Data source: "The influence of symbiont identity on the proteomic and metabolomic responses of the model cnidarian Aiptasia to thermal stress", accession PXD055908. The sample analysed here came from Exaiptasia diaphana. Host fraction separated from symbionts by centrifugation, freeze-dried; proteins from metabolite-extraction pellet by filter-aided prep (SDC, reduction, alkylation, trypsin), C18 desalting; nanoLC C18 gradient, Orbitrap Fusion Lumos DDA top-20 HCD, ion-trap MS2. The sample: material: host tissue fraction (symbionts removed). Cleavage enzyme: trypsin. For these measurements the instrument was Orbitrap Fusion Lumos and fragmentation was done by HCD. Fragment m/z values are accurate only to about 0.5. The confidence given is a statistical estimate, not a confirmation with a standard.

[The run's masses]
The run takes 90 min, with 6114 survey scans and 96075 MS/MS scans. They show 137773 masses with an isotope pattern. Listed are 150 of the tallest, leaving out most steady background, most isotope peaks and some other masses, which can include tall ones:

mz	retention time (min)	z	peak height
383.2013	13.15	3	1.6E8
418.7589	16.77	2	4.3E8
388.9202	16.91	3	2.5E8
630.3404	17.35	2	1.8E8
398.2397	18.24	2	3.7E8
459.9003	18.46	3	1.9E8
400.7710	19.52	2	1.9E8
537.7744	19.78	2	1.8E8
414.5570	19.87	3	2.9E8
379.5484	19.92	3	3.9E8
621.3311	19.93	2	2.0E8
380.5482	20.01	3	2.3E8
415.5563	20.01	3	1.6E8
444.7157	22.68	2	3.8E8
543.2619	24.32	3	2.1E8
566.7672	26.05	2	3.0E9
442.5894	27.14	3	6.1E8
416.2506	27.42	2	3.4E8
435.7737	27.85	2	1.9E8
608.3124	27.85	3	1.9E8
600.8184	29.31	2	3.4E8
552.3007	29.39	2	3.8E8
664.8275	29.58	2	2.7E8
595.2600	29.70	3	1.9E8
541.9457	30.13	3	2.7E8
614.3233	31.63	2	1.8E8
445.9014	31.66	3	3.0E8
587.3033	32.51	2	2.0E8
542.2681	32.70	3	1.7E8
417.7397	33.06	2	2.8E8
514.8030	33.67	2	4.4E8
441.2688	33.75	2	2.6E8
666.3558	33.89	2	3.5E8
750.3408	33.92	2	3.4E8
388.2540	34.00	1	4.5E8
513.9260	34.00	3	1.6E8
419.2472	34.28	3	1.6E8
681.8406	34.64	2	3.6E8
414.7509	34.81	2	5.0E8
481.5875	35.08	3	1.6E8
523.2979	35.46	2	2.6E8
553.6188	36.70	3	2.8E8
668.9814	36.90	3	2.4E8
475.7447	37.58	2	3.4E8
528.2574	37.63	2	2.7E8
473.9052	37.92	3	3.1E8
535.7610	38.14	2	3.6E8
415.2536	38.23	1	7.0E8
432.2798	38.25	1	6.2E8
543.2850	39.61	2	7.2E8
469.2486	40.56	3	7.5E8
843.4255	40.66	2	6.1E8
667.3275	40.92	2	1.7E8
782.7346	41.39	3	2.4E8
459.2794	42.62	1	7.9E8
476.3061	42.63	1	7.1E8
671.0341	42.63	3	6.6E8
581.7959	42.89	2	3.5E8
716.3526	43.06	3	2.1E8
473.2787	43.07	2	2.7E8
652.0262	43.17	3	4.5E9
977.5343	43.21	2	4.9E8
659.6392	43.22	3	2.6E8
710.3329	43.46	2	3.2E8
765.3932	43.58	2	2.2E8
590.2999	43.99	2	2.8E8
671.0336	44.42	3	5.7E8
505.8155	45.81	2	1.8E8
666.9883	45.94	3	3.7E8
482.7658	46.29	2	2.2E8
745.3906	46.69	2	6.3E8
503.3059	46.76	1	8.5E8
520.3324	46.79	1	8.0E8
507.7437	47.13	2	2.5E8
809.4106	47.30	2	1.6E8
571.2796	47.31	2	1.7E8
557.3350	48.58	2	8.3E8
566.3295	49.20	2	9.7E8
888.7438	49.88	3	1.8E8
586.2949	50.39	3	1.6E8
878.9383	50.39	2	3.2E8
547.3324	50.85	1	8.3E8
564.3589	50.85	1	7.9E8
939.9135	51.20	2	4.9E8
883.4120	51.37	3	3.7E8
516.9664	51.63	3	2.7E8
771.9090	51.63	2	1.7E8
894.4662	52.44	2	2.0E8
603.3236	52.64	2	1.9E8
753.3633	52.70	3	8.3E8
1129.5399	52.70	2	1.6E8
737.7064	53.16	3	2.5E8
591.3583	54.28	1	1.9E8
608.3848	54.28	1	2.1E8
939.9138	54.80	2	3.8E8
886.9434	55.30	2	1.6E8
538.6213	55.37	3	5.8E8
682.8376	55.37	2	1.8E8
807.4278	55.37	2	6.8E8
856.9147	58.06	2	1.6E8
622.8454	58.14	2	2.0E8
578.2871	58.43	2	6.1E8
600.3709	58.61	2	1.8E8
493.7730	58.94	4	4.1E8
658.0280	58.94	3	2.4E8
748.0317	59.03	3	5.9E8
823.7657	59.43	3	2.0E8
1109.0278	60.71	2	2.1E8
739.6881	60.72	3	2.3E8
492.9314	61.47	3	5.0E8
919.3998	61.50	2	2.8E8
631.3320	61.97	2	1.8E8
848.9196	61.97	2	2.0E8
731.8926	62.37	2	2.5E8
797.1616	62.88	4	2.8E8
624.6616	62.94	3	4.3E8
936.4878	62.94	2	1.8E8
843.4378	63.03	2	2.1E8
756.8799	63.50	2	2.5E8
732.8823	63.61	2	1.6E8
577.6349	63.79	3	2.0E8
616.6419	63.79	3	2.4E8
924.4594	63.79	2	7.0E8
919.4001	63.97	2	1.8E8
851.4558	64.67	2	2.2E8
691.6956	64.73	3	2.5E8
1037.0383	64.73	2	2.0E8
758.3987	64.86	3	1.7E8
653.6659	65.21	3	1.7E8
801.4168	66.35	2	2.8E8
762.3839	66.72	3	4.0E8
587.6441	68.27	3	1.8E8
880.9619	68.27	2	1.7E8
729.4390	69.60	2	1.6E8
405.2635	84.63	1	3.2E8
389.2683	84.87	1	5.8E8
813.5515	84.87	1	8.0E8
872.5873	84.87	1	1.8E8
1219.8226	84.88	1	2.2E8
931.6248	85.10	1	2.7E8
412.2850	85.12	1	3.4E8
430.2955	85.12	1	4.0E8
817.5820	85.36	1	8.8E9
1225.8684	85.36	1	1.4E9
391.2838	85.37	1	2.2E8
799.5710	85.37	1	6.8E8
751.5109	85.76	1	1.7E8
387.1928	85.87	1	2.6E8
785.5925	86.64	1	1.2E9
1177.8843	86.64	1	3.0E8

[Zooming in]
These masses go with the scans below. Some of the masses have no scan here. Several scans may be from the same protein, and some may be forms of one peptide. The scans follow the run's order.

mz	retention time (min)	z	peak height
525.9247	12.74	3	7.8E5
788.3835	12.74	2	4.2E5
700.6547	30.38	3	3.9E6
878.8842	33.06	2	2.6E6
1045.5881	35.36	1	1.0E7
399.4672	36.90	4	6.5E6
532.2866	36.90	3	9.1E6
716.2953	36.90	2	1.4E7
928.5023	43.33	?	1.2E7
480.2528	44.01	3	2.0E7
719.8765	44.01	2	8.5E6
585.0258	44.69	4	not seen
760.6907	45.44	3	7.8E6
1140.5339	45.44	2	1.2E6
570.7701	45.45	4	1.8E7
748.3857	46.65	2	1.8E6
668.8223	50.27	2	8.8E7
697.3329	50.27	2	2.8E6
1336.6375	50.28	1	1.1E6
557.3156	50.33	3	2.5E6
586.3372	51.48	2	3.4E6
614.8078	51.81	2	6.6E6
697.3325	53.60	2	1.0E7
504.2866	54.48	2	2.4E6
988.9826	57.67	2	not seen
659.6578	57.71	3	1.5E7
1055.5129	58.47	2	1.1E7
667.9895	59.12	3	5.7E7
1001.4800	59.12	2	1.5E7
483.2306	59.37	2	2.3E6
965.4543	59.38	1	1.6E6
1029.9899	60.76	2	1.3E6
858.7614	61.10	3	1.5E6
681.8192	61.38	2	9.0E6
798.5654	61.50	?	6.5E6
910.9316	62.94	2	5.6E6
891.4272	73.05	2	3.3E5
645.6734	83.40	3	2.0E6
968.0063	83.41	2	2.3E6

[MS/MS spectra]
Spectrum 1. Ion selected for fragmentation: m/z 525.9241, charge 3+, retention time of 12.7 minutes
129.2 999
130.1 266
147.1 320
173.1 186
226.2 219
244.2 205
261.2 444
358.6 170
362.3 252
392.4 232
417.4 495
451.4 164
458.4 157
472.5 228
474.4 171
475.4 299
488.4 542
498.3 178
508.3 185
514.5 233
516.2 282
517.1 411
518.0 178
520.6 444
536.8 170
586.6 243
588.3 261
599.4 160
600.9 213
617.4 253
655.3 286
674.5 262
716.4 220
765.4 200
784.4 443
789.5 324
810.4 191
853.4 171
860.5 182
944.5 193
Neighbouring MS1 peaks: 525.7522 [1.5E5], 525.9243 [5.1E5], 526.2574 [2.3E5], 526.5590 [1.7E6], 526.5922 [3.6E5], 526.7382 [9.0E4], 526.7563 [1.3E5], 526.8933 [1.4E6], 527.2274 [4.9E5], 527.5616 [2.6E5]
Fragment assignments:
b2 or b3++	129.2
y1	147.1
y2-NH3	244.2
y2	261.2
b7++	358.6
y3	362.3
y4-NH3	458.4
y4	475.4
b6	588.3
y6	674.5
b7	716.4
y7	789.5
y8	860.5
Match: AGKDSEQADAQLTNK (99%)

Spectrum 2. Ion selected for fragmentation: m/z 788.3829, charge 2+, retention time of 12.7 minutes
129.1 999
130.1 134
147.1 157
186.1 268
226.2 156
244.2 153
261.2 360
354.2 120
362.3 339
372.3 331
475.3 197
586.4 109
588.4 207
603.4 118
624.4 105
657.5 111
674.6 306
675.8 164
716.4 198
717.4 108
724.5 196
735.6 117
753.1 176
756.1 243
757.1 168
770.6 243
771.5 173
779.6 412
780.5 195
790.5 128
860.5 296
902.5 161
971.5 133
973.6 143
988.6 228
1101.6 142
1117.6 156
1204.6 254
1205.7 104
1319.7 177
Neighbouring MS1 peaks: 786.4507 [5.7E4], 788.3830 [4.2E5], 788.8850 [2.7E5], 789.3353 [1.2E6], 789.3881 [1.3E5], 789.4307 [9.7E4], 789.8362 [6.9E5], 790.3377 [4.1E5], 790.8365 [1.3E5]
Same neutral mass as scan 1, in a different charge state and at about the same time. Shared peaks include that scan's b6, b7, y1, y2, y3, y4, y6 and y8.
Fragment assignments:
b2	129.1
y1	147.1
y2-NH3	244.2
y2	261.2
b4-H2O	354.2
y3	362.3
b4	372.3
y4	475.3
y5-NH3	586.4
b6	588.4
y5	603.4
y6-NH3	657.5
y6	674.6
y6 M+1	675.8
b7	716.4
b7 M+1	717.4
y13++	724.5
y14++	753.1
p-H2O++	779.6
y8	860.5
b9	902.5
y9-NH3	971.5
b10	973.6
y9	988.6
b11	1101.6
y10	1117.6
y11	1204.6
y11 M+1	1205.7
y12	1319.7
Match: AGKDSEQADAQLTNK (99%)

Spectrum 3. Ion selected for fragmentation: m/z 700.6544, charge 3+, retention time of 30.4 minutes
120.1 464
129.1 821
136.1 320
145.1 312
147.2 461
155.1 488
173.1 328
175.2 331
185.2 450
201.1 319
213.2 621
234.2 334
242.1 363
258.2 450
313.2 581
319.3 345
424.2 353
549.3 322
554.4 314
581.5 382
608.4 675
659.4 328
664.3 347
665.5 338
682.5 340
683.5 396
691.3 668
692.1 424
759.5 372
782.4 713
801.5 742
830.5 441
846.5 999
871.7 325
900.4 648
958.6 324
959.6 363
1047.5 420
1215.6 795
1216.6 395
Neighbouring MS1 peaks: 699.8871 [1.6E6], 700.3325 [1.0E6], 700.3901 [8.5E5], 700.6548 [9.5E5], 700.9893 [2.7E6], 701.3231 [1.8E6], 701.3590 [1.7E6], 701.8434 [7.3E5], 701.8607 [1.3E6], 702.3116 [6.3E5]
Fragment assignments:
immonium F	120.1
y1-H2O	129.1
a2	145.1
y1	147.2
b2-H2O	155.1
b2	173.1
y2	234.2
y5	549.3
y16+++	581.5
y11++	608.4
y6	664.3
y7	801.5
y16++	871.7
y8 or y17++	900.4
y9	1047.5
y11	1215.6
y11 M+1	1216.6
Match: ATEGPSVENPAFVHDEGESK (99%)

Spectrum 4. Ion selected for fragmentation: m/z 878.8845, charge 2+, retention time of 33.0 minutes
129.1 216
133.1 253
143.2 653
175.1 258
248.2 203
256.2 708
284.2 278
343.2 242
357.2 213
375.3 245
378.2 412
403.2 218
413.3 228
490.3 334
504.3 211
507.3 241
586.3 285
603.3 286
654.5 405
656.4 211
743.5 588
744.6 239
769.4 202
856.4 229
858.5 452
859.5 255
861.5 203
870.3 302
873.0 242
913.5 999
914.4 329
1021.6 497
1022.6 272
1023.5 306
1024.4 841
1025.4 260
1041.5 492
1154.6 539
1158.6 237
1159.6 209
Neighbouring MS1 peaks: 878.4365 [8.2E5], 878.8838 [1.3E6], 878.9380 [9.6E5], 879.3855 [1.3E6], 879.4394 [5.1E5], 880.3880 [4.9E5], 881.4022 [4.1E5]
Fragment assignments:
y1-H2O	129.1
b3-H2O	343.2
y3	378.2
y4-NH3	490.3
y4	507.3
b5-NH3	586.3
b5	603.3
y5	654.5
y6	769.4
y7	856.4
p-H2O++	870.3
y8	913.5
y8 M+1	914.4
y9-NH3	1024.4
y9-NH3 M+1	1025.4
y9	1041.5
y10	1154.6
Match: ISC[Carbamidomethyl]NQIQGSDFEC[Carbamidomethyl]AK (99%)

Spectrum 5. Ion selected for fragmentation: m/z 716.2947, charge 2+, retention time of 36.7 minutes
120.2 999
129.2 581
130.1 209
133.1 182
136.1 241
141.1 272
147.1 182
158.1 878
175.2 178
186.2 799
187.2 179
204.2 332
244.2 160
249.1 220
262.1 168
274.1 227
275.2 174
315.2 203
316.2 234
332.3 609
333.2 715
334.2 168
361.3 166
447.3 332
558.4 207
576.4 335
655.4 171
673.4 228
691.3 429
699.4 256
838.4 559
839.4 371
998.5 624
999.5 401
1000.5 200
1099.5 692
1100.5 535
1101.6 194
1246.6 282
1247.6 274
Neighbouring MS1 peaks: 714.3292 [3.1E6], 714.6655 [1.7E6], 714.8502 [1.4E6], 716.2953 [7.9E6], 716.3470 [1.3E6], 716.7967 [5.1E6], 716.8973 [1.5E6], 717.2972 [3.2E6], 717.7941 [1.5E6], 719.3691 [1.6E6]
Fragment assignments:
immonium F	120.2
y1-H2O	129.2
y1	147.1
a2	158.1
b2	186.2
y2	204.2
y3	275.2
b3-H2O or y4-NH3	315.2
b3-NH3	316.2
y4	332.3
b3	333.2
y5	447.3
y6-H2O	558.4
y6	576.4
y7-H2O	673.4
y7	691.3
y8	838.4
y8 M+1	839.4
y9	998.5
y9 M+1	999.5
y10	1099.5
y11	1246.6
y11 M+1	1247.6
Match: NAFTC[Carbamidomethyl]FDEDGAGK (99%)

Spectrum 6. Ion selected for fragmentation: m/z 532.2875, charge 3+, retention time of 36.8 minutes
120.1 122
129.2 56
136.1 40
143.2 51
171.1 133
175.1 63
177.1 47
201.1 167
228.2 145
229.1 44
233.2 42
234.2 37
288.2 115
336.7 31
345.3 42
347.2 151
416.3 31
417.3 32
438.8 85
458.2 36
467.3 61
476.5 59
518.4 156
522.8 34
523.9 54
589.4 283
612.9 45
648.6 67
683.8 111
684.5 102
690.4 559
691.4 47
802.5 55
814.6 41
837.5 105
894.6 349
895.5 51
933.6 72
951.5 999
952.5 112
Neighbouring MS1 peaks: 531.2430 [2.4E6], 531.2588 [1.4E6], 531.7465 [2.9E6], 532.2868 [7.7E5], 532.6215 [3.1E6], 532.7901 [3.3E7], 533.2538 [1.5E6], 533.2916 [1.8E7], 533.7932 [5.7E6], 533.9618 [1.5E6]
Fragment assignments:
y1	175.1
a2	201.1
y10++	612.9
y11++	648.6
y12++	683.8
y7	814.6
y8 or b9	951.5
Match: DLAAC[Carbamidomethyl]IHGLQNVKR (90%)

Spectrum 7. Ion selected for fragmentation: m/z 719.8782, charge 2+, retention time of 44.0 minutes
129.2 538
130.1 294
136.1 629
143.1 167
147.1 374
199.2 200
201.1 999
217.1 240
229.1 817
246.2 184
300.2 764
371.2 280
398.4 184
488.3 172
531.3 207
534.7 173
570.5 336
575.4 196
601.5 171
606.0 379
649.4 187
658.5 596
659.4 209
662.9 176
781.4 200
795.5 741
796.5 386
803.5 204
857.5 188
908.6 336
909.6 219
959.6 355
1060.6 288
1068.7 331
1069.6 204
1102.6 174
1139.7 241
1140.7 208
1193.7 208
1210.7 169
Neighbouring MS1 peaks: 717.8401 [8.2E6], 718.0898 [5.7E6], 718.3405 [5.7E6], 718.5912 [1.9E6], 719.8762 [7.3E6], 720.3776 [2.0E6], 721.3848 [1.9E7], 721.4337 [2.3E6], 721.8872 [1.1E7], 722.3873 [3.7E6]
Against scan 6, the neutral mass is about 156.10 Da lighter. Shifted by that mass, divided by the ion's charge: that scan's y7 to 658.5 (y6 here), y11++ to 570.5 (y10++ here), y12++ to 606.0 (y11++ here).
Fragment assignments:
y1-H2O	129.2
y1	147.1
a2	201.1
b2	229.1
y2	246.2
b3	300.2
b4	371.2
y7++	398.4
y4	488.3
b5	531.3
y10++	570.5
y5	601.5
y11++	606.0
y6	658.5
y6 M+1	659.4
b7	781.4
y7	795.5
y7 M+1	796.5
y8	908.6
y8 M+1	909.6
y9	1068.7
y9 M+1	1069.6
y10	1139.7
y10 M+1	1140.7
b11	1193.7
y11	1210.7
Match: DLAAC[Carbamidomethyl]IHGLQNVK (99%)

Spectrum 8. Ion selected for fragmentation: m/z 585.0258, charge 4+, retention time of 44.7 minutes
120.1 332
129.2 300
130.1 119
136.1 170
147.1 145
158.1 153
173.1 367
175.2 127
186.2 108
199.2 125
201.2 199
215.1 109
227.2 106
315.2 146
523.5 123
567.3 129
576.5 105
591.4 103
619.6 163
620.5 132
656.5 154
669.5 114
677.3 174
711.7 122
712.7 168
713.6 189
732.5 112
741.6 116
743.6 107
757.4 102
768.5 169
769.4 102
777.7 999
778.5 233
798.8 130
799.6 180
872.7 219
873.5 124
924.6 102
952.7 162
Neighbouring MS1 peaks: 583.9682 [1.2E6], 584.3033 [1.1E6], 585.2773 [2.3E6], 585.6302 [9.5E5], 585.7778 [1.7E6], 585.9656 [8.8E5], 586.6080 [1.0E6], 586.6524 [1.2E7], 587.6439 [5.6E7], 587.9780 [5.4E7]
Fragment assignments:
immonium F	120.1
y1-H2O	129.2
y1	147.1
a2	158.1
b2	186.2
b3-H2O	315.2
y11++	619.6
y12++	677.3
y13++	741.6
y14++	798.8
y15++	872.7
y7	924.6
y16++	952.7
Match: NAFTC[Carbamidomethyl]FDEDGAGKIH[Carbamidomethyl]EEVLK (25%); alternatively NAFTC[Carbamidomethyl]FDEDGAGKIHE[Carbamidomethyl]EVLK (5%); alternatively NAFTC[Carbamidomethyl]FDEDGAGKIHEE[Carbamidomethyl]VLK (5%); alternatively something unlisted (65%)
Too few site-determining ions to place the modification firmly.

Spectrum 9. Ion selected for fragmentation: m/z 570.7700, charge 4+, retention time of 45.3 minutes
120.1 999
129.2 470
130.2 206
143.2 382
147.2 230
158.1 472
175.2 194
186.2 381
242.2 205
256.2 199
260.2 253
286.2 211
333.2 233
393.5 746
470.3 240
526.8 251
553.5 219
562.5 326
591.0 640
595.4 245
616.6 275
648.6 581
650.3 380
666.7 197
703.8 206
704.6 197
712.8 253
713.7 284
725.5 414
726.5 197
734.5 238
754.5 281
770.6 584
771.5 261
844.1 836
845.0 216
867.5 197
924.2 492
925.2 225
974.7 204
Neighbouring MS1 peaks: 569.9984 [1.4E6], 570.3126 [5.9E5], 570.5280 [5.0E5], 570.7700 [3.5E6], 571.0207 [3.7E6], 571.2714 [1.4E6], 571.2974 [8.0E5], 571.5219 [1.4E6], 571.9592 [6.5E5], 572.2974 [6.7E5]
Compared with scan 5, this peptide measures about 848.48 Da heavier. Recurring here: that scan's b2, b3 and y1.
Fragment assignments:
immonium F	120.1
y1-H2O	129.2
y1	147.2
a2	158.1
b2	186.2
y2-H2O	242.2
y2	260.2
b3	333.2
y9++	526.8
y10-H2O++	553.5
y10++	562.5
y11++	591.0
y16+++	616.6
y12++	648.6
y17+++	650.3
y13++	712.8
y6	754.5
y14++	770.6
y15++	844.1
y7	867.5
y16++	924.2
y17++	974.7
Match: NAFTC[Carbamidomethyl]FDEDGAGKIHEEVLK (99%)

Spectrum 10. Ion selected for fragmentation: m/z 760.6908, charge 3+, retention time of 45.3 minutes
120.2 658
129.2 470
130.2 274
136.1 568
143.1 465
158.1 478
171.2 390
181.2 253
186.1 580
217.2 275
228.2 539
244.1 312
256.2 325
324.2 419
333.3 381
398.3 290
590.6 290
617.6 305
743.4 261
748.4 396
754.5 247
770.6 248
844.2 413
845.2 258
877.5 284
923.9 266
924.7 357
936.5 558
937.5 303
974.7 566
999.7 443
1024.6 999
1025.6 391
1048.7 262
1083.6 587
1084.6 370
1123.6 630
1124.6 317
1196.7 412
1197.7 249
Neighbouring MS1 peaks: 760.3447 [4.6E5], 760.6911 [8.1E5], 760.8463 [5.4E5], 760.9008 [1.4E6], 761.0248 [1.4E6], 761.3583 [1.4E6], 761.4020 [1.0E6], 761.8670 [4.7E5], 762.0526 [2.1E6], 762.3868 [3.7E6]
Same neutral mass as scan 9, in a different charge state and at about the same time. Recurring here: scan 9's b2, b3, y6, y11++, y14++, y15++, y16++ and y17++.
Fragment assignments:
immonium F	120.2
y1-H2O	129.2
a2	158.1
b2	186.1
b3	333.3
y11++	590.6
y5	617.6
y6	754.5
y14++	770.6
y15++	844.2
y16++	923.9
y17++	974.7
y19++	1083.6
y10	1123.6
y10 M+1	1124.6
Match: NAFTC[Carbamidomethyl]FDEDGAGKIHEEVLK (99%)

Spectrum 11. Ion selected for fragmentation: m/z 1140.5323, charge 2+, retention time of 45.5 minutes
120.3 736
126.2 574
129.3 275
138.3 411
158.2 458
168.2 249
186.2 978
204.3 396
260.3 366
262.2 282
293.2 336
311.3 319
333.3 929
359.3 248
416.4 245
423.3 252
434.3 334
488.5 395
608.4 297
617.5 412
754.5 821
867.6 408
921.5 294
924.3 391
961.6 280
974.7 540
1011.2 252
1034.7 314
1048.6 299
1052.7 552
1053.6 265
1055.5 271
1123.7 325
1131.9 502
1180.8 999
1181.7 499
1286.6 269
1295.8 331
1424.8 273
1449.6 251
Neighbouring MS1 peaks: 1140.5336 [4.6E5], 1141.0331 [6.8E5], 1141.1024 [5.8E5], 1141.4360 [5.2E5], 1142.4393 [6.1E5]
Same neutral mass as scan 10, in a different charge state and at about the same time. Shared peaks include scan 10's b2, b3, y5, y6, y10, y16++ and y17++.
Fragment assignments:
immonium F	120.3
y1-H2O	129.3
a2	158.2
b2-H2O	168.2
b2	186.2
y2	260.3
b3	333.3
y3	359.3
b4-H2O	416.4
b4	434.3
y4	488.5
y5	617.5
y6	754.5
y7	867.6
y16++	924.3
b17++	961.6
y17++	974.7
b18++	1011.2
y9-H2O	1034.7
y9	1052.7
y9 M+1	1053.6
y10	1123.7
p-H2O++	1131.9
y11	1180.8
y11 M+1	1181.7
y12	1295.8
y13	1424.8
Match: NAFTC[Carbamidomethyl]FDEDGAGKIHEEVLK (99%)

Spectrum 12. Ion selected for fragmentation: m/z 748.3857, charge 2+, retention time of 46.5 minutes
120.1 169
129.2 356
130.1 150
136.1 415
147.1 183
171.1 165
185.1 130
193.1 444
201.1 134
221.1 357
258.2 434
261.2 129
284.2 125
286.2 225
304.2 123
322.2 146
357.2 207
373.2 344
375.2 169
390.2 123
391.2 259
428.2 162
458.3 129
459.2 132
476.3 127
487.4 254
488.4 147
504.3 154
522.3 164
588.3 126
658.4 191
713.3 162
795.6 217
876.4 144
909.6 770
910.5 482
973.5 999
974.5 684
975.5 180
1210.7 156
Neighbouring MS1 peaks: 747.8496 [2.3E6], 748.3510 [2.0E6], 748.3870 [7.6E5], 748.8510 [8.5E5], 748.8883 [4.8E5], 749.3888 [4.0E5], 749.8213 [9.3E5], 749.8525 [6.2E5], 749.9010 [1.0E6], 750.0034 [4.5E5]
Fragment assignments:
y1-H2O	129.2
y1	147.1
a2	258.2
b2	286.2
b3	357.2
b4	428.2
b5	588.3
y6	658.4
y7	795.6
y11	1210.7
Match: [Carbamidomethyl]-DLAAC[Carbamidomethyl]IHGLQNVK (35%); alternatively D[Carbamidomethyl]LAAC[Carbamidomethyl]IHGLQNVK (25%); alternatively something unlisted (40%)
Too few site-determining ions to place the modification firmly.

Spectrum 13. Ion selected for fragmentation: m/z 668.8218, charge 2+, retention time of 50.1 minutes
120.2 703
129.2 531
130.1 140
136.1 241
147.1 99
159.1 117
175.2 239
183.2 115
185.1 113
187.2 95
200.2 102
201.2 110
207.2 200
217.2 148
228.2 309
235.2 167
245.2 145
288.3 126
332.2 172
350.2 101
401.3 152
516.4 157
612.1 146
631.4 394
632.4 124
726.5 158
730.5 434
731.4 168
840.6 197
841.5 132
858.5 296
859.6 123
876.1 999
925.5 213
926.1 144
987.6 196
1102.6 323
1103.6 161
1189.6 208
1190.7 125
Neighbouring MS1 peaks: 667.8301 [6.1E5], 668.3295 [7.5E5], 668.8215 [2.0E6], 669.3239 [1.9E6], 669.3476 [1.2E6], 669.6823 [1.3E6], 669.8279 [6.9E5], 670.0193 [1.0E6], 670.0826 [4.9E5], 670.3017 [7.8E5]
Fragment assignments:
y1	175.2
a2	207.2
b2-H2O	217.2
b2	235.2
y2	288.3
b3-H2O	332.2
b3	350.2
y3	401.3
y4	516.4
y5	631.4
y5 M+1	632.4
y6	730.5
y6 M+1	731.4
y7-H2O	840.6
y7	858.5
y7 M+1	859.6
y8	987.6
y9	1102.6
y9 M+1	1103.6
y10	1189.6
y10 M+1	1190.7
Match: FSDEQVDDILR (99%)

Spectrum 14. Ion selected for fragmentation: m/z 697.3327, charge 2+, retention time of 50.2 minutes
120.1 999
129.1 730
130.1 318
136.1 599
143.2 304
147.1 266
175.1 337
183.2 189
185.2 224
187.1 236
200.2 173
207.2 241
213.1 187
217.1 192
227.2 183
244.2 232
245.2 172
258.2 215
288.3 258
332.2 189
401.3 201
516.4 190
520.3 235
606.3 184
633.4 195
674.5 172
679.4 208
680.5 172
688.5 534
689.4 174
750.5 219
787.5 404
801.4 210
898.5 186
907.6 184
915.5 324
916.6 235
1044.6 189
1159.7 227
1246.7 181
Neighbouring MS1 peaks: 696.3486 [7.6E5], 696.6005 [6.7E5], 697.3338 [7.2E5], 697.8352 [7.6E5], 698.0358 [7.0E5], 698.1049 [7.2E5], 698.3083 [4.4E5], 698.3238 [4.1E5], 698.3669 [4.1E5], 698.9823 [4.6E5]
Against scan 13, the neutral mass is about 57.02 Da heavier. Recurring here: scan 13's y1, y2, y3 and y4. Shifted by that mass: scan 13's y6 to 787.5, y7 to 915.5, y8 to 1044.6, y9 to 1159.7, y10 to 1246.7.
Fragment assignments:
y1	175.1
a2	207.2
b2-H2O	217.1
y2	288.3
b3-H2O	332.2
y3	401.3
y4	516.4
y6	787.5
y7-NH3	898.5
y7	915.5
y7 M+1	916.6
y8	1044.6
y9	1159.7
y10	1246.7
Match: FSDEQVD[Carbamidomethyl]DILR (70%); alternatively something unlisted (30%)

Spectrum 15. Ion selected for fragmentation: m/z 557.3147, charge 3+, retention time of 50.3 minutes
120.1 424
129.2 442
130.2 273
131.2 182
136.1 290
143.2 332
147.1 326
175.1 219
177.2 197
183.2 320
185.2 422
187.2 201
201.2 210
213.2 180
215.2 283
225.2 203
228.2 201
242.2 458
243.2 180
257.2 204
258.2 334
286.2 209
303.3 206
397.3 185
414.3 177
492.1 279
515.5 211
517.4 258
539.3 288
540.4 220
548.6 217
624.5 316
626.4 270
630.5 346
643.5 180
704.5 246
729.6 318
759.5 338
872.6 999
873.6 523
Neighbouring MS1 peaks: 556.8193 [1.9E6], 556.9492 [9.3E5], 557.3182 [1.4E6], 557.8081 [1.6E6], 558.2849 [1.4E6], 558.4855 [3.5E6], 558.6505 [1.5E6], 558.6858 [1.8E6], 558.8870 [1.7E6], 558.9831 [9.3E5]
Fragment assignments:
immonium F	120.1
y1	175.1
a2	185.2
b2	213.2
y4++	258.2
y2-NH3	286.2
y2	303.3
y4	515.5
y9++	517.4
y11++	624.5
y5-NH3	626.4
y5	643.5
y13++	729.6
Match: VIPITIAFGDQPDKR (99%)

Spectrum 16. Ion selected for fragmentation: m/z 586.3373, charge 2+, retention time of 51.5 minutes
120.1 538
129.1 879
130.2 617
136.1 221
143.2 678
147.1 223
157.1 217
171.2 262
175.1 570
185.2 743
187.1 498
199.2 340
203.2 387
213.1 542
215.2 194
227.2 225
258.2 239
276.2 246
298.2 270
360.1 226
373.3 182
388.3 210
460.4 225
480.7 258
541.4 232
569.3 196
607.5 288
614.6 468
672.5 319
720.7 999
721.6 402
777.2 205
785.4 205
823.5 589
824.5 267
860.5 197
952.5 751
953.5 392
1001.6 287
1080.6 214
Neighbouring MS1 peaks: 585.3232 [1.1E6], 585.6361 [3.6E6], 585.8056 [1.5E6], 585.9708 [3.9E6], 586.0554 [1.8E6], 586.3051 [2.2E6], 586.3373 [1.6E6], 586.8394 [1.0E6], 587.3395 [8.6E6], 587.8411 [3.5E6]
Fragment assignments:
y1-H2O	129.1
a2	143.2
y1	147.1
b2	171.2
y2-NH3	258.2
y3	388.3
y5-NH3	541.4
b6	614.6
y6	672.5
y7	785.4
y9	1001.6
Match: GITDLNGILQK (99%)

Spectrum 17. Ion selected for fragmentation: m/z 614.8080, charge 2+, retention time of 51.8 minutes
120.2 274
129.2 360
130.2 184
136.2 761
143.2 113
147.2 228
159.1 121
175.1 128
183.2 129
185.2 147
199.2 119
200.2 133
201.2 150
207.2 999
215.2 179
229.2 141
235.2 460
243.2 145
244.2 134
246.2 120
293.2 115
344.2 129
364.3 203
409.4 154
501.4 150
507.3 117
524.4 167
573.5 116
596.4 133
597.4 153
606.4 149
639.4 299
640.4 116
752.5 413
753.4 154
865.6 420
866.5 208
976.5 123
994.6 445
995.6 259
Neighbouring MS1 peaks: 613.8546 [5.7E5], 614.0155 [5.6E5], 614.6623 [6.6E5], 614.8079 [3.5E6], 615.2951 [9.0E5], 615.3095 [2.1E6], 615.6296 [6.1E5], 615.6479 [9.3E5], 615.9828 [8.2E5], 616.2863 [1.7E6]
Fragment assignments:
y1-H2O	129.2
immonium Y	136.2
y1	147.2
a2	207.2
y2-NH3	229.2
b2	235.2
y2	246.2
b3	364.3
y3	409.4
y4-NH3	507.3
y4	524.4
y5	639.4
y5 M+1	640.4
y6	752.5
y6 M+1	753.4
y7	865.6
y7 M+1	866.5
y8-H2O	976.5
y8	994.6
y8 M+1	995.6
Match: AYELLDDYVK (99%)

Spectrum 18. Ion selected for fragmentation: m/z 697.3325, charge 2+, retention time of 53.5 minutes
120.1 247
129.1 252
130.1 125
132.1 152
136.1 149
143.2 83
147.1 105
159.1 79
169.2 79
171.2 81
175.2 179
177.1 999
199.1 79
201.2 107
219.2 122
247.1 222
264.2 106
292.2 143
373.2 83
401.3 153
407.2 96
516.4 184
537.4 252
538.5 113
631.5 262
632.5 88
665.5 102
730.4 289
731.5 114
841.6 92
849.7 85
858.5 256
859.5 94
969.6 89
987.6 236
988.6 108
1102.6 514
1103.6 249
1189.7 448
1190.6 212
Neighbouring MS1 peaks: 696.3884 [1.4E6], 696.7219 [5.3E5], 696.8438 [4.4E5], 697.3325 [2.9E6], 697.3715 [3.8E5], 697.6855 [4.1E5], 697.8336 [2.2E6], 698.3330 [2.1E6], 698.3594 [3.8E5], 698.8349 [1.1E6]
Relative to scan 13, the neutral mass is about 57.02 Da heavier. The peaks in common include scan 13's y3, y4, y5, y6, y7, y8, y9 and y10. Moved by the same mass: that scan's b2 to 292.2, b3 to 407.2.
Fragment assignments:
immonium F	120.1
y1	175.2
a1	177.1
a2	264.2
b2	292.2
y3	401.3
b3	407.2
y4	516.4
y5	631.5
y5 M+1	632.5
y6	730.4
y6 M+1	731.5
y7-NH3	841.6
y7	858.5
y7 M+1	859.5
y8-H2O	969.6
y8	987.6
y8 M+1	988.6
y9	1102.6
y9 M+1	1103.6
y10	1189.7
y10 M+1	1190.6
Match: [Carbamidomethyl]-FSDEQVDDILR (80%); alternatively something unlisted (20%)

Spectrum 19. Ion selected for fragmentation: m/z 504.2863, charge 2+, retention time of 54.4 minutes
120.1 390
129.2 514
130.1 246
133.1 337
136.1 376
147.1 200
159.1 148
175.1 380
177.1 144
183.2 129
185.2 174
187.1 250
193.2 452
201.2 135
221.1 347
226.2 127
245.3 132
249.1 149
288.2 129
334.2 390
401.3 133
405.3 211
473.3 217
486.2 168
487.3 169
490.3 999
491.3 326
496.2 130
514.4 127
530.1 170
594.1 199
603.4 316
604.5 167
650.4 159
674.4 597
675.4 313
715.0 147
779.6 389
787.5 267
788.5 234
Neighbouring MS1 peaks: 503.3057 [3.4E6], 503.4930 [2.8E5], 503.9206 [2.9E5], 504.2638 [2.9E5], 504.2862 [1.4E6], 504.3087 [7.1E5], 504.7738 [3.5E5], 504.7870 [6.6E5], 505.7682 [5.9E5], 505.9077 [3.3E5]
Fragment assignments:
immonium F	120.1
immonium Y	136.1
y1	175.1
a2	193.2
b2	221.1
b3	334.2
b4	405.3
y4-NH3	473.3
y4	490.3
y4 M+1	491.3
y5	603.4
y5 M+1	604.5
y6	674.4
y6 M+1	675.4
y7	787.5
Match: GYLAIPFAR (85%); alternatively something unlisted (15%)

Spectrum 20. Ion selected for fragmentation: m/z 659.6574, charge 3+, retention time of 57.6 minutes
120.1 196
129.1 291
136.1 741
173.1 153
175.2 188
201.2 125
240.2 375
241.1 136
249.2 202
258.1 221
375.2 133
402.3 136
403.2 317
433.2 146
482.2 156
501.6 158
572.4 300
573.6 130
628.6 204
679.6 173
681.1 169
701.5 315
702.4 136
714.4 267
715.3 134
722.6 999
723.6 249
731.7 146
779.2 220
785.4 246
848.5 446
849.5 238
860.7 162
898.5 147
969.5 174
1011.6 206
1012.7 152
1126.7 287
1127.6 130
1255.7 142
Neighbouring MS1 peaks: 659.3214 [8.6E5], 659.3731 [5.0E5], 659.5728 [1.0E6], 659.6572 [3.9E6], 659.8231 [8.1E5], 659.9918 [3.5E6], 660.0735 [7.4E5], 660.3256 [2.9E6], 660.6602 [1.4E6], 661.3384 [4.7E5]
Fragment assignments:
immonium F	120.1
immonium Y	136.1
y1	175.2
b2-H2O	240.2
b2	258.1
y3	402.3
b3-H2O	403.2
y12+++	482.2
y5	572.4
y5 M+1	573.6
y10++	628.6
y6	701.5
y6 M+1	702.4
y12++	722.6
y13++	779.2
y7	848.5
y7 M+1	849.5
y14++	860.7
y8	1011.6
y8 M+1	1012.7
y9	1126.7
y9 M+1	1127.6
y10	1255.7
Match: EQYLSTEDYFEAVVKR (99%)

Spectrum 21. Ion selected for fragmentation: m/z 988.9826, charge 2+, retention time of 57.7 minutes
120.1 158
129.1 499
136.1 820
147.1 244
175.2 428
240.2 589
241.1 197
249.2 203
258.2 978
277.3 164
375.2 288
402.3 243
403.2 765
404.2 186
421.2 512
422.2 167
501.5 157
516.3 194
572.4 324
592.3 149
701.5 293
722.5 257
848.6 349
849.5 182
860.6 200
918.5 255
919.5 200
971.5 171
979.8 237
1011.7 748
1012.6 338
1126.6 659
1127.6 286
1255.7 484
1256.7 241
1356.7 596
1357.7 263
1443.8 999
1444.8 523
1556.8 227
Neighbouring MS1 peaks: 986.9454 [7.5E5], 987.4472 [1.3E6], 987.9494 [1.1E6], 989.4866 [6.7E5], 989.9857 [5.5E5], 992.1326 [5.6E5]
The same neutral mass as scan 20, in a different charge state and at about the same time. The peaks in common include scan 20's y3, y5, y6, y7, y8, y9, y10 and y14++.
Fragment assignments:
immonium F	120.1
immonium Y	136.1
y1	175.2
b2-H2O	240.2
b2	258.2
y3	402.3
b3-H2O	403.2
b3	421.2
b3 M+1	422.2
y4	501.5
b4-H2O	516.3
y5	572.4
y6	701.5
y12++ or b6	722.5
y7	848.6
y7 M+1	849.5
y14++	860.6
y8	1011.7
y8 M+1	1012.6
y9	1126.6
y9 M+1	1127.6
y10	1255.7
y10 M+1	1256.7
y11	1356.7
y11 M+1	1357.7
y12	1443.8
y12 M+1	1444.8
y13	1556.8
Match: EQYLSTEDYFEAVVKR (99%)

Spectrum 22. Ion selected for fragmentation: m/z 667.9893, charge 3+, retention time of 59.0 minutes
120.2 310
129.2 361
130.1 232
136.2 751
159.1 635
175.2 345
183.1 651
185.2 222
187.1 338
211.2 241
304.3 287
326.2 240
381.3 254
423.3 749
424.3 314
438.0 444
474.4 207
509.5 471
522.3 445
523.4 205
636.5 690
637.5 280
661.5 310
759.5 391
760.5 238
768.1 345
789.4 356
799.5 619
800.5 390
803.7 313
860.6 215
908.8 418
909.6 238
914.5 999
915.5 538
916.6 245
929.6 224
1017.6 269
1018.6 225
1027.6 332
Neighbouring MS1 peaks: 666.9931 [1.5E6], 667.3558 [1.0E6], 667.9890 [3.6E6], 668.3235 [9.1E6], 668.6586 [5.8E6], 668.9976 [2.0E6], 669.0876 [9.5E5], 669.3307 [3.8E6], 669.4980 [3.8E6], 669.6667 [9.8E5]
Fragment assignments:
immonium F	120.2
immonium Y	136.2
a2	159.1
y1	175.2
b2	187.1
y3	423.3
y4	522.3
y4 M+1	523.4
y5	636.5
y5 M+1	637.5
y6	799.5
y6 M+1	800.5
y13++	803.7
y15++	908.8
y7	914.5
y7 M+1	915.5
y8	1027.6
Match: DAPIDKDGYLDYNVFTR (99%)

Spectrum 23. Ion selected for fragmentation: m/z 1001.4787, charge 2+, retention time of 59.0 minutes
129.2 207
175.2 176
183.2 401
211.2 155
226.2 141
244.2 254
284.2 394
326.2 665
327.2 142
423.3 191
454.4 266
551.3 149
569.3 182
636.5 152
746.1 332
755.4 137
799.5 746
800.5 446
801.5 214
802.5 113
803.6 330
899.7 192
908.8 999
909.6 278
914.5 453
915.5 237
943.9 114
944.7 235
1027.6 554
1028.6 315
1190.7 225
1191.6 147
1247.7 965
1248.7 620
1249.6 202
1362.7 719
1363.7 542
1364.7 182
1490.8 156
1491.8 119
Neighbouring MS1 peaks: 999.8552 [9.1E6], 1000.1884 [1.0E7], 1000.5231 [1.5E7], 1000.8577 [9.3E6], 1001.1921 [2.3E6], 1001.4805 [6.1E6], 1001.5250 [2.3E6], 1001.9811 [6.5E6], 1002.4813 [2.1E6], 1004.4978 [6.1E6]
The same neutral mass as scan 22, in a different charge state and at about the same time. Recurring here: scan 22's y1, y3, y5, y6, y7, y8, y13++ and y15++.
Fragment assignments:
y1	175.2
b3	284.2
y3	423.3
y5	636.5
y12++	746.1
b7	755.4
y6	799.5
y6 M+1	800.5
y13++	803.6
y15-H2O++	899.7
y15++	908.8
y7	914.5
y7 M+1	915.5
y16++	943.9
y8	1027.6
y8 M+1	1028.6
y9	1190.7
y9 M+1	1191.6
y10	1247.7
y10 M+1	1248.7
y11	1362.7
y11 M+1	1363.7
y12	1490.8
y12 M+1	1491.8
Match: DAPIDKDGYLDYNVFTR (99%)

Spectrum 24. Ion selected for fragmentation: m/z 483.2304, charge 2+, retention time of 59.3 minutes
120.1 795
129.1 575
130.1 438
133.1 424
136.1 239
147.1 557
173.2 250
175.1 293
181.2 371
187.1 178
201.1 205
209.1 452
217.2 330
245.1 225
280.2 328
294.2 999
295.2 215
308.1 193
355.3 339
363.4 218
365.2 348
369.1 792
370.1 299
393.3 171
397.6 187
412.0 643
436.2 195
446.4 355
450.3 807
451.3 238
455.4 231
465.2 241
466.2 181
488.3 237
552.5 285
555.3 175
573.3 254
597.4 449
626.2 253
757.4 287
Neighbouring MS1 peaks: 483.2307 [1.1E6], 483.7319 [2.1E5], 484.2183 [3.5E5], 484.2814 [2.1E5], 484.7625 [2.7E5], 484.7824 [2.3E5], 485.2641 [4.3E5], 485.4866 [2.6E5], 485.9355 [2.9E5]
Fragment assignments:
immonium F	120.1
y1-H2O	129.1
y1	147.1
a2	181.2
b2	209.1
y2	294.2
b3	369.1
y3	393.3
y4	450.3
y4 M+1	451.3
b5	573.3
y5	597.4
y6	757.4
Match: [Gln->pyro-Glu]-QPC[Carbamidomethyl]FGVFK (99%)

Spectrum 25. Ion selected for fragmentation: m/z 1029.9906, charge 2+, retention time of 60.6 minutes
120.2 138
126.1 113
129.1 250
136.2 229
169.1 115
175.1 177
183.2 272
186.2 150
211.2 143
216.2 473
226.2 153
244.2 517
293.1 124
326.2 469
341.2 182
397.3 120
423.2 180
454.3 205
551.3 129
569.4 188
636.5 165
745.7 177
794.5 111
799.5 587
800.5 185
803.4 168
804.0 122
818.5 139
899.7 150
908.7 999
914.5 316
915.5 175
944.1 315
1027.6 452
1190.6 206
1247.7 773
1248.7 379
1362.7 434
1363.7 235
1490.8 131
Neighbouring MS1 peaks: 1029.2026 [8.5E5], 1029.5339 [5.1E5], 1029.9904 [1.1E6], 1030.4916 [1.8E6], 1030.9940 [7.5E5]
Against scan 22, the neutral mass is about 57.02 Da heavier. Shared peaks include that scan's y1, y3, y5, y6, y7, y8, y13++ and y15++. Shifted by that mass: that scan's b2 to 244.2.
Fragment assignments:
immonium F	120.2
immonium Y	136.2
y1	175.1
a2	216.2
b2-H2O	226.2
b2	244.2
b3	341.2
y3	423.2
b4	454.3
b5-H2O	551.3
b5	569.4
y5	636.5
b7-H2O or y13-H2O++	794.5
y6	799.5
y6 M+1	800.5
y13++	803.4
y15-H2O++	899.7
y15++	908.7
y7	914.5
y7 M+1	915.5
y16++	944.1
y8	1027.6
y9	1190.6
y10	1247.7
y10 M+1	1248.7
y11	1362.7
y11 M+1	1363.7
y12	1490.8
Match: [Carbamidomethyl]-DAPIDKDGYLDYNVFTR (85%); alternatively something unlisted (15%)

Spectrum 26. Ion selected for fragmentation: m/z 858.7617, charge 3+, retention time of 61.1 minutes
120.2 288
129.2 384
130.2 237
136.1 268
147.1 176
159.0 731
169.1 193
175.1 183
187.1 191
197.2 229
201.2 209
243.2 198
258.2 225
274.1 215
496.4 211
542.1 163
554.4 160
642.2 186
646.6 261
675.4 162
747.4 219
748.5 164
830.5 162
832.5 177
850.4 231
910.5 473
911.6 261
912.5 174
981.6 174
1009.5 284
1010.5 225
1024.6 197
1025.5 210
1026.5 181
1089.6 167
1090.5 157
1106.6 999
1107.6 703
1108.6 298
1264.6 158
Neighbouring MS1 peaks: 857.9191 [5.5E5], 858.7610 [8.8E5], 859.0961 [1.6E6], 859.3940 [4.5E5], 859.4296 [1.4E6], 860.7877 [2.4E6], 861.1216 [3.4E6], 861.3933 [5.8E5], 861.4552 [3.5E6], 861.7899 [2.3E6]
Fragment assignments:
y1-H2O	129.2
immonium Y	136.1
y1	147.1
b5++	243.2
y2-NH3 or y4-H2O++	258.2
b3	274.1
b11++	542.1
b13++	642.2
y6	747.4
y7	910.5
y7 M+1	911.6
y17++	981.6
y8	1009.5
y8 M+1	1010.5
b10	1025.5
y9-NH3	1089.6
y9	1106.6
y9 M+1	1107.6
b13-H2O	1264.6
Match: TGDPNKPDSLGVTWPVYTLEEQK (99%)

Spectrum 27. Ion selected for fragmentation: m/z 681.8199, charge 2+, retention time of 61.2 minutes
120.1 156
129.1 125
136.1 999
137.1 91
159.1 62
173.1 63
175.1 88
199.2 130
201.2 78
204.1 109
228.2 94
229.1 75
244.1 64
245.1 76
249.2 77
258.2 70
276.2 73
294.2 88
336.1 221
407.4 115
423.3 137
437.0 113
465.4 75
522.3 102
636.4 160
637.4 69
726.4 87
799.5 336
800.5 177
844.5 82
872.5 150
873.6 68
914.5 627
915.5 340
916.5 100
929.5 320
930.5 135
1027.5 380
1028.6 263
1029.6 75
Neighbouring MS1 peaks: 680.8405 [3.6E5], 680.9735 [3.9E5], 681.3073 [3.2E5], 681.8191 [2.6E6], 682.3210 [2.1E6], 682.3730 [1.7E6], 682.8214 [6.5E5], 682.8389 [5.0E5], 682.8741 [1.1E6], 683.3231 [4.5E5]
Against scan 23, this peptide measures about 639.32 Da lighter. The peaks in common include that scan's y1, y3, y5, y6, y7 and y8.
Fragment assignments:
immonium F	120.1
immonium Y	136.1
b2	173.1
y1	175.1
y2-H2O	258.2
y2	276.2
b3	336.1
y3	423.3
y4	522.3
y5	636.4
y5 M+1	637.4
y6	799.5
y6 M+1	800.5
y7	914.5
y7 M+1	915.5
y8	1027.5
y8 M+1	1028.6
Match: DGYLDYNVFTR (99%)

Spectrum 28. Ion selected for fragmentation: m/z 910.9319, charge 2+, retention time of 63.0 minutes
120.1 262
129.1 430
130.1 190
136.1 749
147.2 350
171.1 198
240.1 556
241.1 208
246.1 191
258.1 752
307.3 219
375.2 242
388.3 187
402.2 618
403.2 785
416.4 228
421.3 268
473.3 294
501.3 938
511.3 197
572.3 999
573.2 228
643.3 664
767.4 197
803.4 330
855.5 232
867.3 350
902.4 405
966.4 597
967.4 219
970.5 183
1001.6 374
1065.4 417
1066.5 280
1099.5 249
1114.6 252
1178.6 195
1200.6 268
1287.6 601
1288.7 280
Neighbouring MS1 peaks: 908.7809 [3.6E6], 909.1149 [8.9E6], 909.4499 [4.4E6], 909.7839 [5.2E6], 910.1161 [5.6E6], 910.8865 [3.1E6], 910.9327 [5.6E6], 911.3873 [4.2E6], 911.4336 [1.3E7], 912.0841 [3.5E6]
Relative to scan 20, the neutral mass is about 156.10 Da lighter. Recurring here: scan 20's b2. Shifted by that mass: that scan's y3 to 246.1 (y2 here), y5 to 416.4 (y4 here), y8 to 855.5 (y7 here), y9 to 970.5 (y8 here), y10 to 1099.5 (y9 here).
Fragment assignments:
immonium F	120.1
y1-H2O	129.1
immonium Y	136.1
y1	147.2
b2-H2O	240.1
y2	246.1
b2	258.1
b3-H2O	403.2
y4	416.4
b3	421.3
y7	855.5
b8	966.4
b8 M+1	967.4
y8	970.5
y9	1099.5
y10	1200.6
y11	1287.6
y11 M+1	1288.7
Match: EQYLSTEDYFEAVVK (99%)

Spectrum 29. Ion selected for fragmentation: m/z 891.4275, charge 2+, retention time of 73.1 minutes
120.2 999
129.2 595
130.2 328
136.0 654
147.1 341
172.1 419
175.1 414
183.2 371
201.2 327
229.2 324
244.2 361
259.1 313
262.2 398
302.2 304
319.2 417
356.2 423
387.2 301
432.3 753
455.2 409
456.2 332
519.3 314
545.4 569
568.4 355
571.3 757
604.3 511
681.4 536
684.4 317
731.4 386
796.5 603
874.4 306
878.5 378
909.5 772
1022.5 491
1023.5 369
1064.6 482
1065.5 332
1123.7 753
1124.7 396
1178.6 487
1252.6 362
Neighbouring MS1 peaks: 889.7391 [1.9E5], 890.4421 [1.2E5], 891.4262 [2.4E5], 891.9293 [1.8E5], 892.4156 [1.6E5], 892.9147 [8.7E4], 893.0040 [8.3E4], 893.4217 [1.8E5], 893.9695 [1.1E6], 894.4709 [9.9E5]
Fragment assignments:
immonium F	120.2
y1-H2O	129.2
y1	147.1
b2	172.1
y2	262.2
b3-NH3	302.2
b3	319.2
y4	432.3
y5	545.4
b6	604.3
y6	731.4
y7	878.5
y9	1064.6
y9 M+1	1065.5
y10	1178.6
Match: NGFGDLNGEFWLGLDK (99%)

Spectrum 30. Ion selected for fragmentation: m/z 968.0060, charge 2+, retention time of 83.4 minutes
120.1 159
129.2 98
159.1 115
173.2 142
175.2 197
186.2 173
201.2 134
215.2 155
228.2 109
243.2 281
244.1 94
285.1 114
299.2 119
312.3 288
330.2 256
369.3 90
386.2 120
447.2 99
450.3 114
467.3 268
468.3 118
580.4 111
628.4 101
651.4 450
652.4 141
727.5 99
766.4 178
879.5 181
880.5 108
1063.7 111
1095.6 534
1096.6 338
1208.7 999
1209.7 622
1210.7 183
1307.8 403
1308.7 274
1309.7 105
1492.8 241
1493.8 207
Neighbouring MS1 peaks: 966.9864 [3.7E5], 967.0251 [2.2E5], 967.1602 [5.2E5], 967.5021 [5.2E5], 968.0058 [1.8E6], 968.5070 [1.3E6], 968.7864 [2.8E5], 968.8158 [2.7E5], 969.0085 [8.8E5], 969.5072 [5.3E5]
Fragment assignments:
y1	175.2
a2	215.2
b2	243.2
b3-H2O	312.3
b3	330.2
y3-NH3	450.3
y3	467.3
y4	580.4
b6	628.4
y5	651.4
y5 M+1	652.4
b7	727.5
y6	766.4
y7	879.5
y7 M+1	880.5
y9	1095.6
y9 M+1	1096.6
y10	1208.7
y10 M+1	1209.7
y11	1307.8
y11 M+1	1308.7
y13	1492.8
y13 M+1	1493.8
Match: LESLGQVLESLDAIYER (99%)

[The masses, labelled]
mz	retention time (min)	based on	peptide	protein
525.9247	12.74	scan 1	AGKDSEQADAQLTNK	Uncharacterized protein (A0A913X7X5)
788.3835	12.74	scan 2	AGKDSEQADAQLTNK	Uncharacterized protein (A0A913X7X5)
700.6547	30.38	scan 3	ATEGPSVENPAFVHDEGESK	Uncharacterized protein (A0A913X7X5)
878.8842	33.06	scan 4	ISC[Carbamidomethyl]NQIQGSDFEC[Carbamidomethyl]AK	Uncharacterized protein (A0A913YWX5)
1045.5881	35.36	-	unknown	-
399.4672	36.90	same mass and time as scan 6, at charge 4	DLAAC[Carbamidomethyl]IHGLQNVKR	Isocitrate dehydrogenase [NADP] (A0A913YCK2)
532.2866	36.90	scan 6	DLAAC[Carbamidomethyl]IHGLQNVKR	Isocitrate dehydrogenase [NADP] (A0A913YCK2)
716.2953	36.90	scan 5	NAFTC[Carbamidomethyl]FDEDGAGK	EF-hand domain-containing protein (A0A913XCD3)
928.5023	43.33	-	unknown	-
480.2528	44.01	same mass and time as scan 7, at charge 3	DLAAC[Carbamidomethyl]IHGLQNVK	Isocitrate dehydrogenase [NADP] (A0A913YCK2)
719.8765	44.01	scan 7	DLAAC[Carbamidomethyl]IHGLQNVK	Isocitrate dehydrogenase [NADP] (A0A913YCK2)
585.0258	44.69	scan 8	NAFTC[Carbamidomethyl]FDEDGAGKIH[Carbamidomethyl]EEVLK (only a guess)	EF-hand domain-containing protein (A0A913XCD3), if the peptide is right
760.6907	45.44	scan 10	NAFTC[Carbamidomethyl]FDEDGAGKIHEEVLK	EF-hand domain-containing protein (A0A913XCD3)
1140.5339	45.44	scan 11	NAFTC[Carbamidomethyl]FDEDGAGKIHEEVLK	EF-hand domain-containing protein (A0A913XCD3)
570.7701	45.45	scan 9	NAFTC[Carbamidomethyl]FDEDGAGKIHEEVLK	EF-hand domain-containing protein (A0A913XCD3)
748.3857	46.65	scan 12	[Carbamidomethyl]-DLAAC[Carbamidomethyl]IHGLQNVK (only a guess)	Isocitrate dehydrogenase [NADP] (A0A913YCK2), if the peptide is right
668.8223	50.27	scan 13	FSDEQVDDILR	EF-hand domain-containing protein (A0A913XCD3)
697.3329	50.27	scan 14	FSDEQVD[Carbamidomethyl]DILR (uncertain)	EF-hand domain-containing protein (A0A913XCD3), if the peptide is right
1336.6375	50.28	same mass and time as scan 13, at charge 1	FSDEQVDDILR	EF-hand domain-containing protein (A0A913XCD3)
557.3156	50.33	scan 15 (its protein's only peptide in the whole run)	VIPITIAFGDQPDKR	Uncharacterized protein (A0A913X2R4) (rests on one peptide)
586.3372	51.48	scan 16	GITDLNGILQK	Uncharacterized protein (A0A913XMC6)
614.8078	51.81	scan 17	AYELLDDYVK	Uncharacterized protein (A0A913X7X5)
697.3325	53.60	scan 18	[Carbamidomethyl]-FSDEQVDDILR (uncertain)	EF-hand domain-containing protein (A0A913XCD3), if the peptide is right
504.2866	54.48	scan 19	GYLAIPFAR	Carboxylesterase type B domain-containing protein (A0A913XLI5)
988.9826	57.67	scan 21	EQYLSTEDYFEAVVKR	Isocitrate dehydrogenase [NADP] (A0A913YCK2)
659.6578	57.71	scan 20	EQYLSTEDYFEAVVKR	Isocitrate dehydrogenase [NADP] (A0A913YCK2)
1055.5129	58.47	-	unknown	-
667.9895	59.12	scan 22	DAPIDKDGYLDYNVFTR	EF-hand domain-containing protein (A0A913XCD3)
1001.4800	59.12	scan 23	DAPIDKDGYLDYNVFTR	EF-hand domain-containing protein (A0A913XCD3)
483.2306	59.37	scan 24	[Gln->pyro-Glu]-QPC[Carbamidomethyl]FGVFK	Uncharacterized protein (A0A913YWX5)
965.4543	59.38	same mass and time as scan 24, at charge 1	[Gln->pyro-Glu]-QPC[Carbamidomethyl]FGVFK	Uncharacterized protein (A0A913YWX5)
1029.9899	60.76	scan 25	[Carbamidomethyl]-DAPIDKDGYLDYNVFTR	EF-hand domain-containing protein (A0A913XCD3)
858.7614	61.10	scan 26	TGDPNKPDSLGVTWPVYTLEEQK	Carboxylesterase type B domain-containing protein (A0A913XLI5)
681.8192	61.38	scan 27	DGYLDYNVFTR	EF-hand domain-containing protein (A0A913XCD3)
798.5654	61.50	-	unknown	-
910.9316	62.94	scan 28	EQYLSTEDYFEAVVK	Isocitrate dehydrogenase [NADP] (A0A913YCK2)
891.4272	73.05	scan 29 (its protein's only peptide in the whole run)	NGFGDLNGEFWLGLDK	Fibrinogen C-terminal domain-containing protein (A0A913YMH0) (rests on one peptide)
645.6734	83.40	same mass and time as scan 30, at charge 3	LESLGQVLESLDAIYER	Uncharacterized protein (A0A913XMC6)
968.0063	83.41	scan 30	LESLGQVLESLDAIYER	Uncharacterized protein (A0A913XMC6)

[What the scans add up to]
- Scans 1, 2, 3 and 17: 3 peptides of Uncharacterized protein (A0A913X7X5). These scans cover residues 349-373 and 517-536 of its 587 residues.
- Scans 4 and 24: 2 peptides of Uncharacterized protein (A0A913YWX5). These scans cover residues 26-40 and 70-77 of its 110 residues.
- Scans 5, 9, 10, 11, 13, 22, 23, 25 and 27: 5 peptides of EF-hand domain-containing protein (A0A913XCD3). These scans cover residues 104-123 and 133-160 of its 171 residues. Scans 8, 14 and 18 may belong here too.
- Scans 6, 7, 20, 21 and 28: 4 peptides of Isocitrate dehydrogenase [NADP] (A0A913YCK2). These scans cover residues 414-443 of its 450 residues. Scan 12 may belong here too.
- Scans 16 and 30: 2 peptides of Uncharacterized protein (A0A913XMC6). These scans cover residues 92-102 and 489-505 of its 531 residues.
- Scans 19 and 26: 2 peptides of Carboxylesterase type B domain-containing protein (A0A913XLI5). These scans cover residues 50-58 and 490-512 of its 576 residues.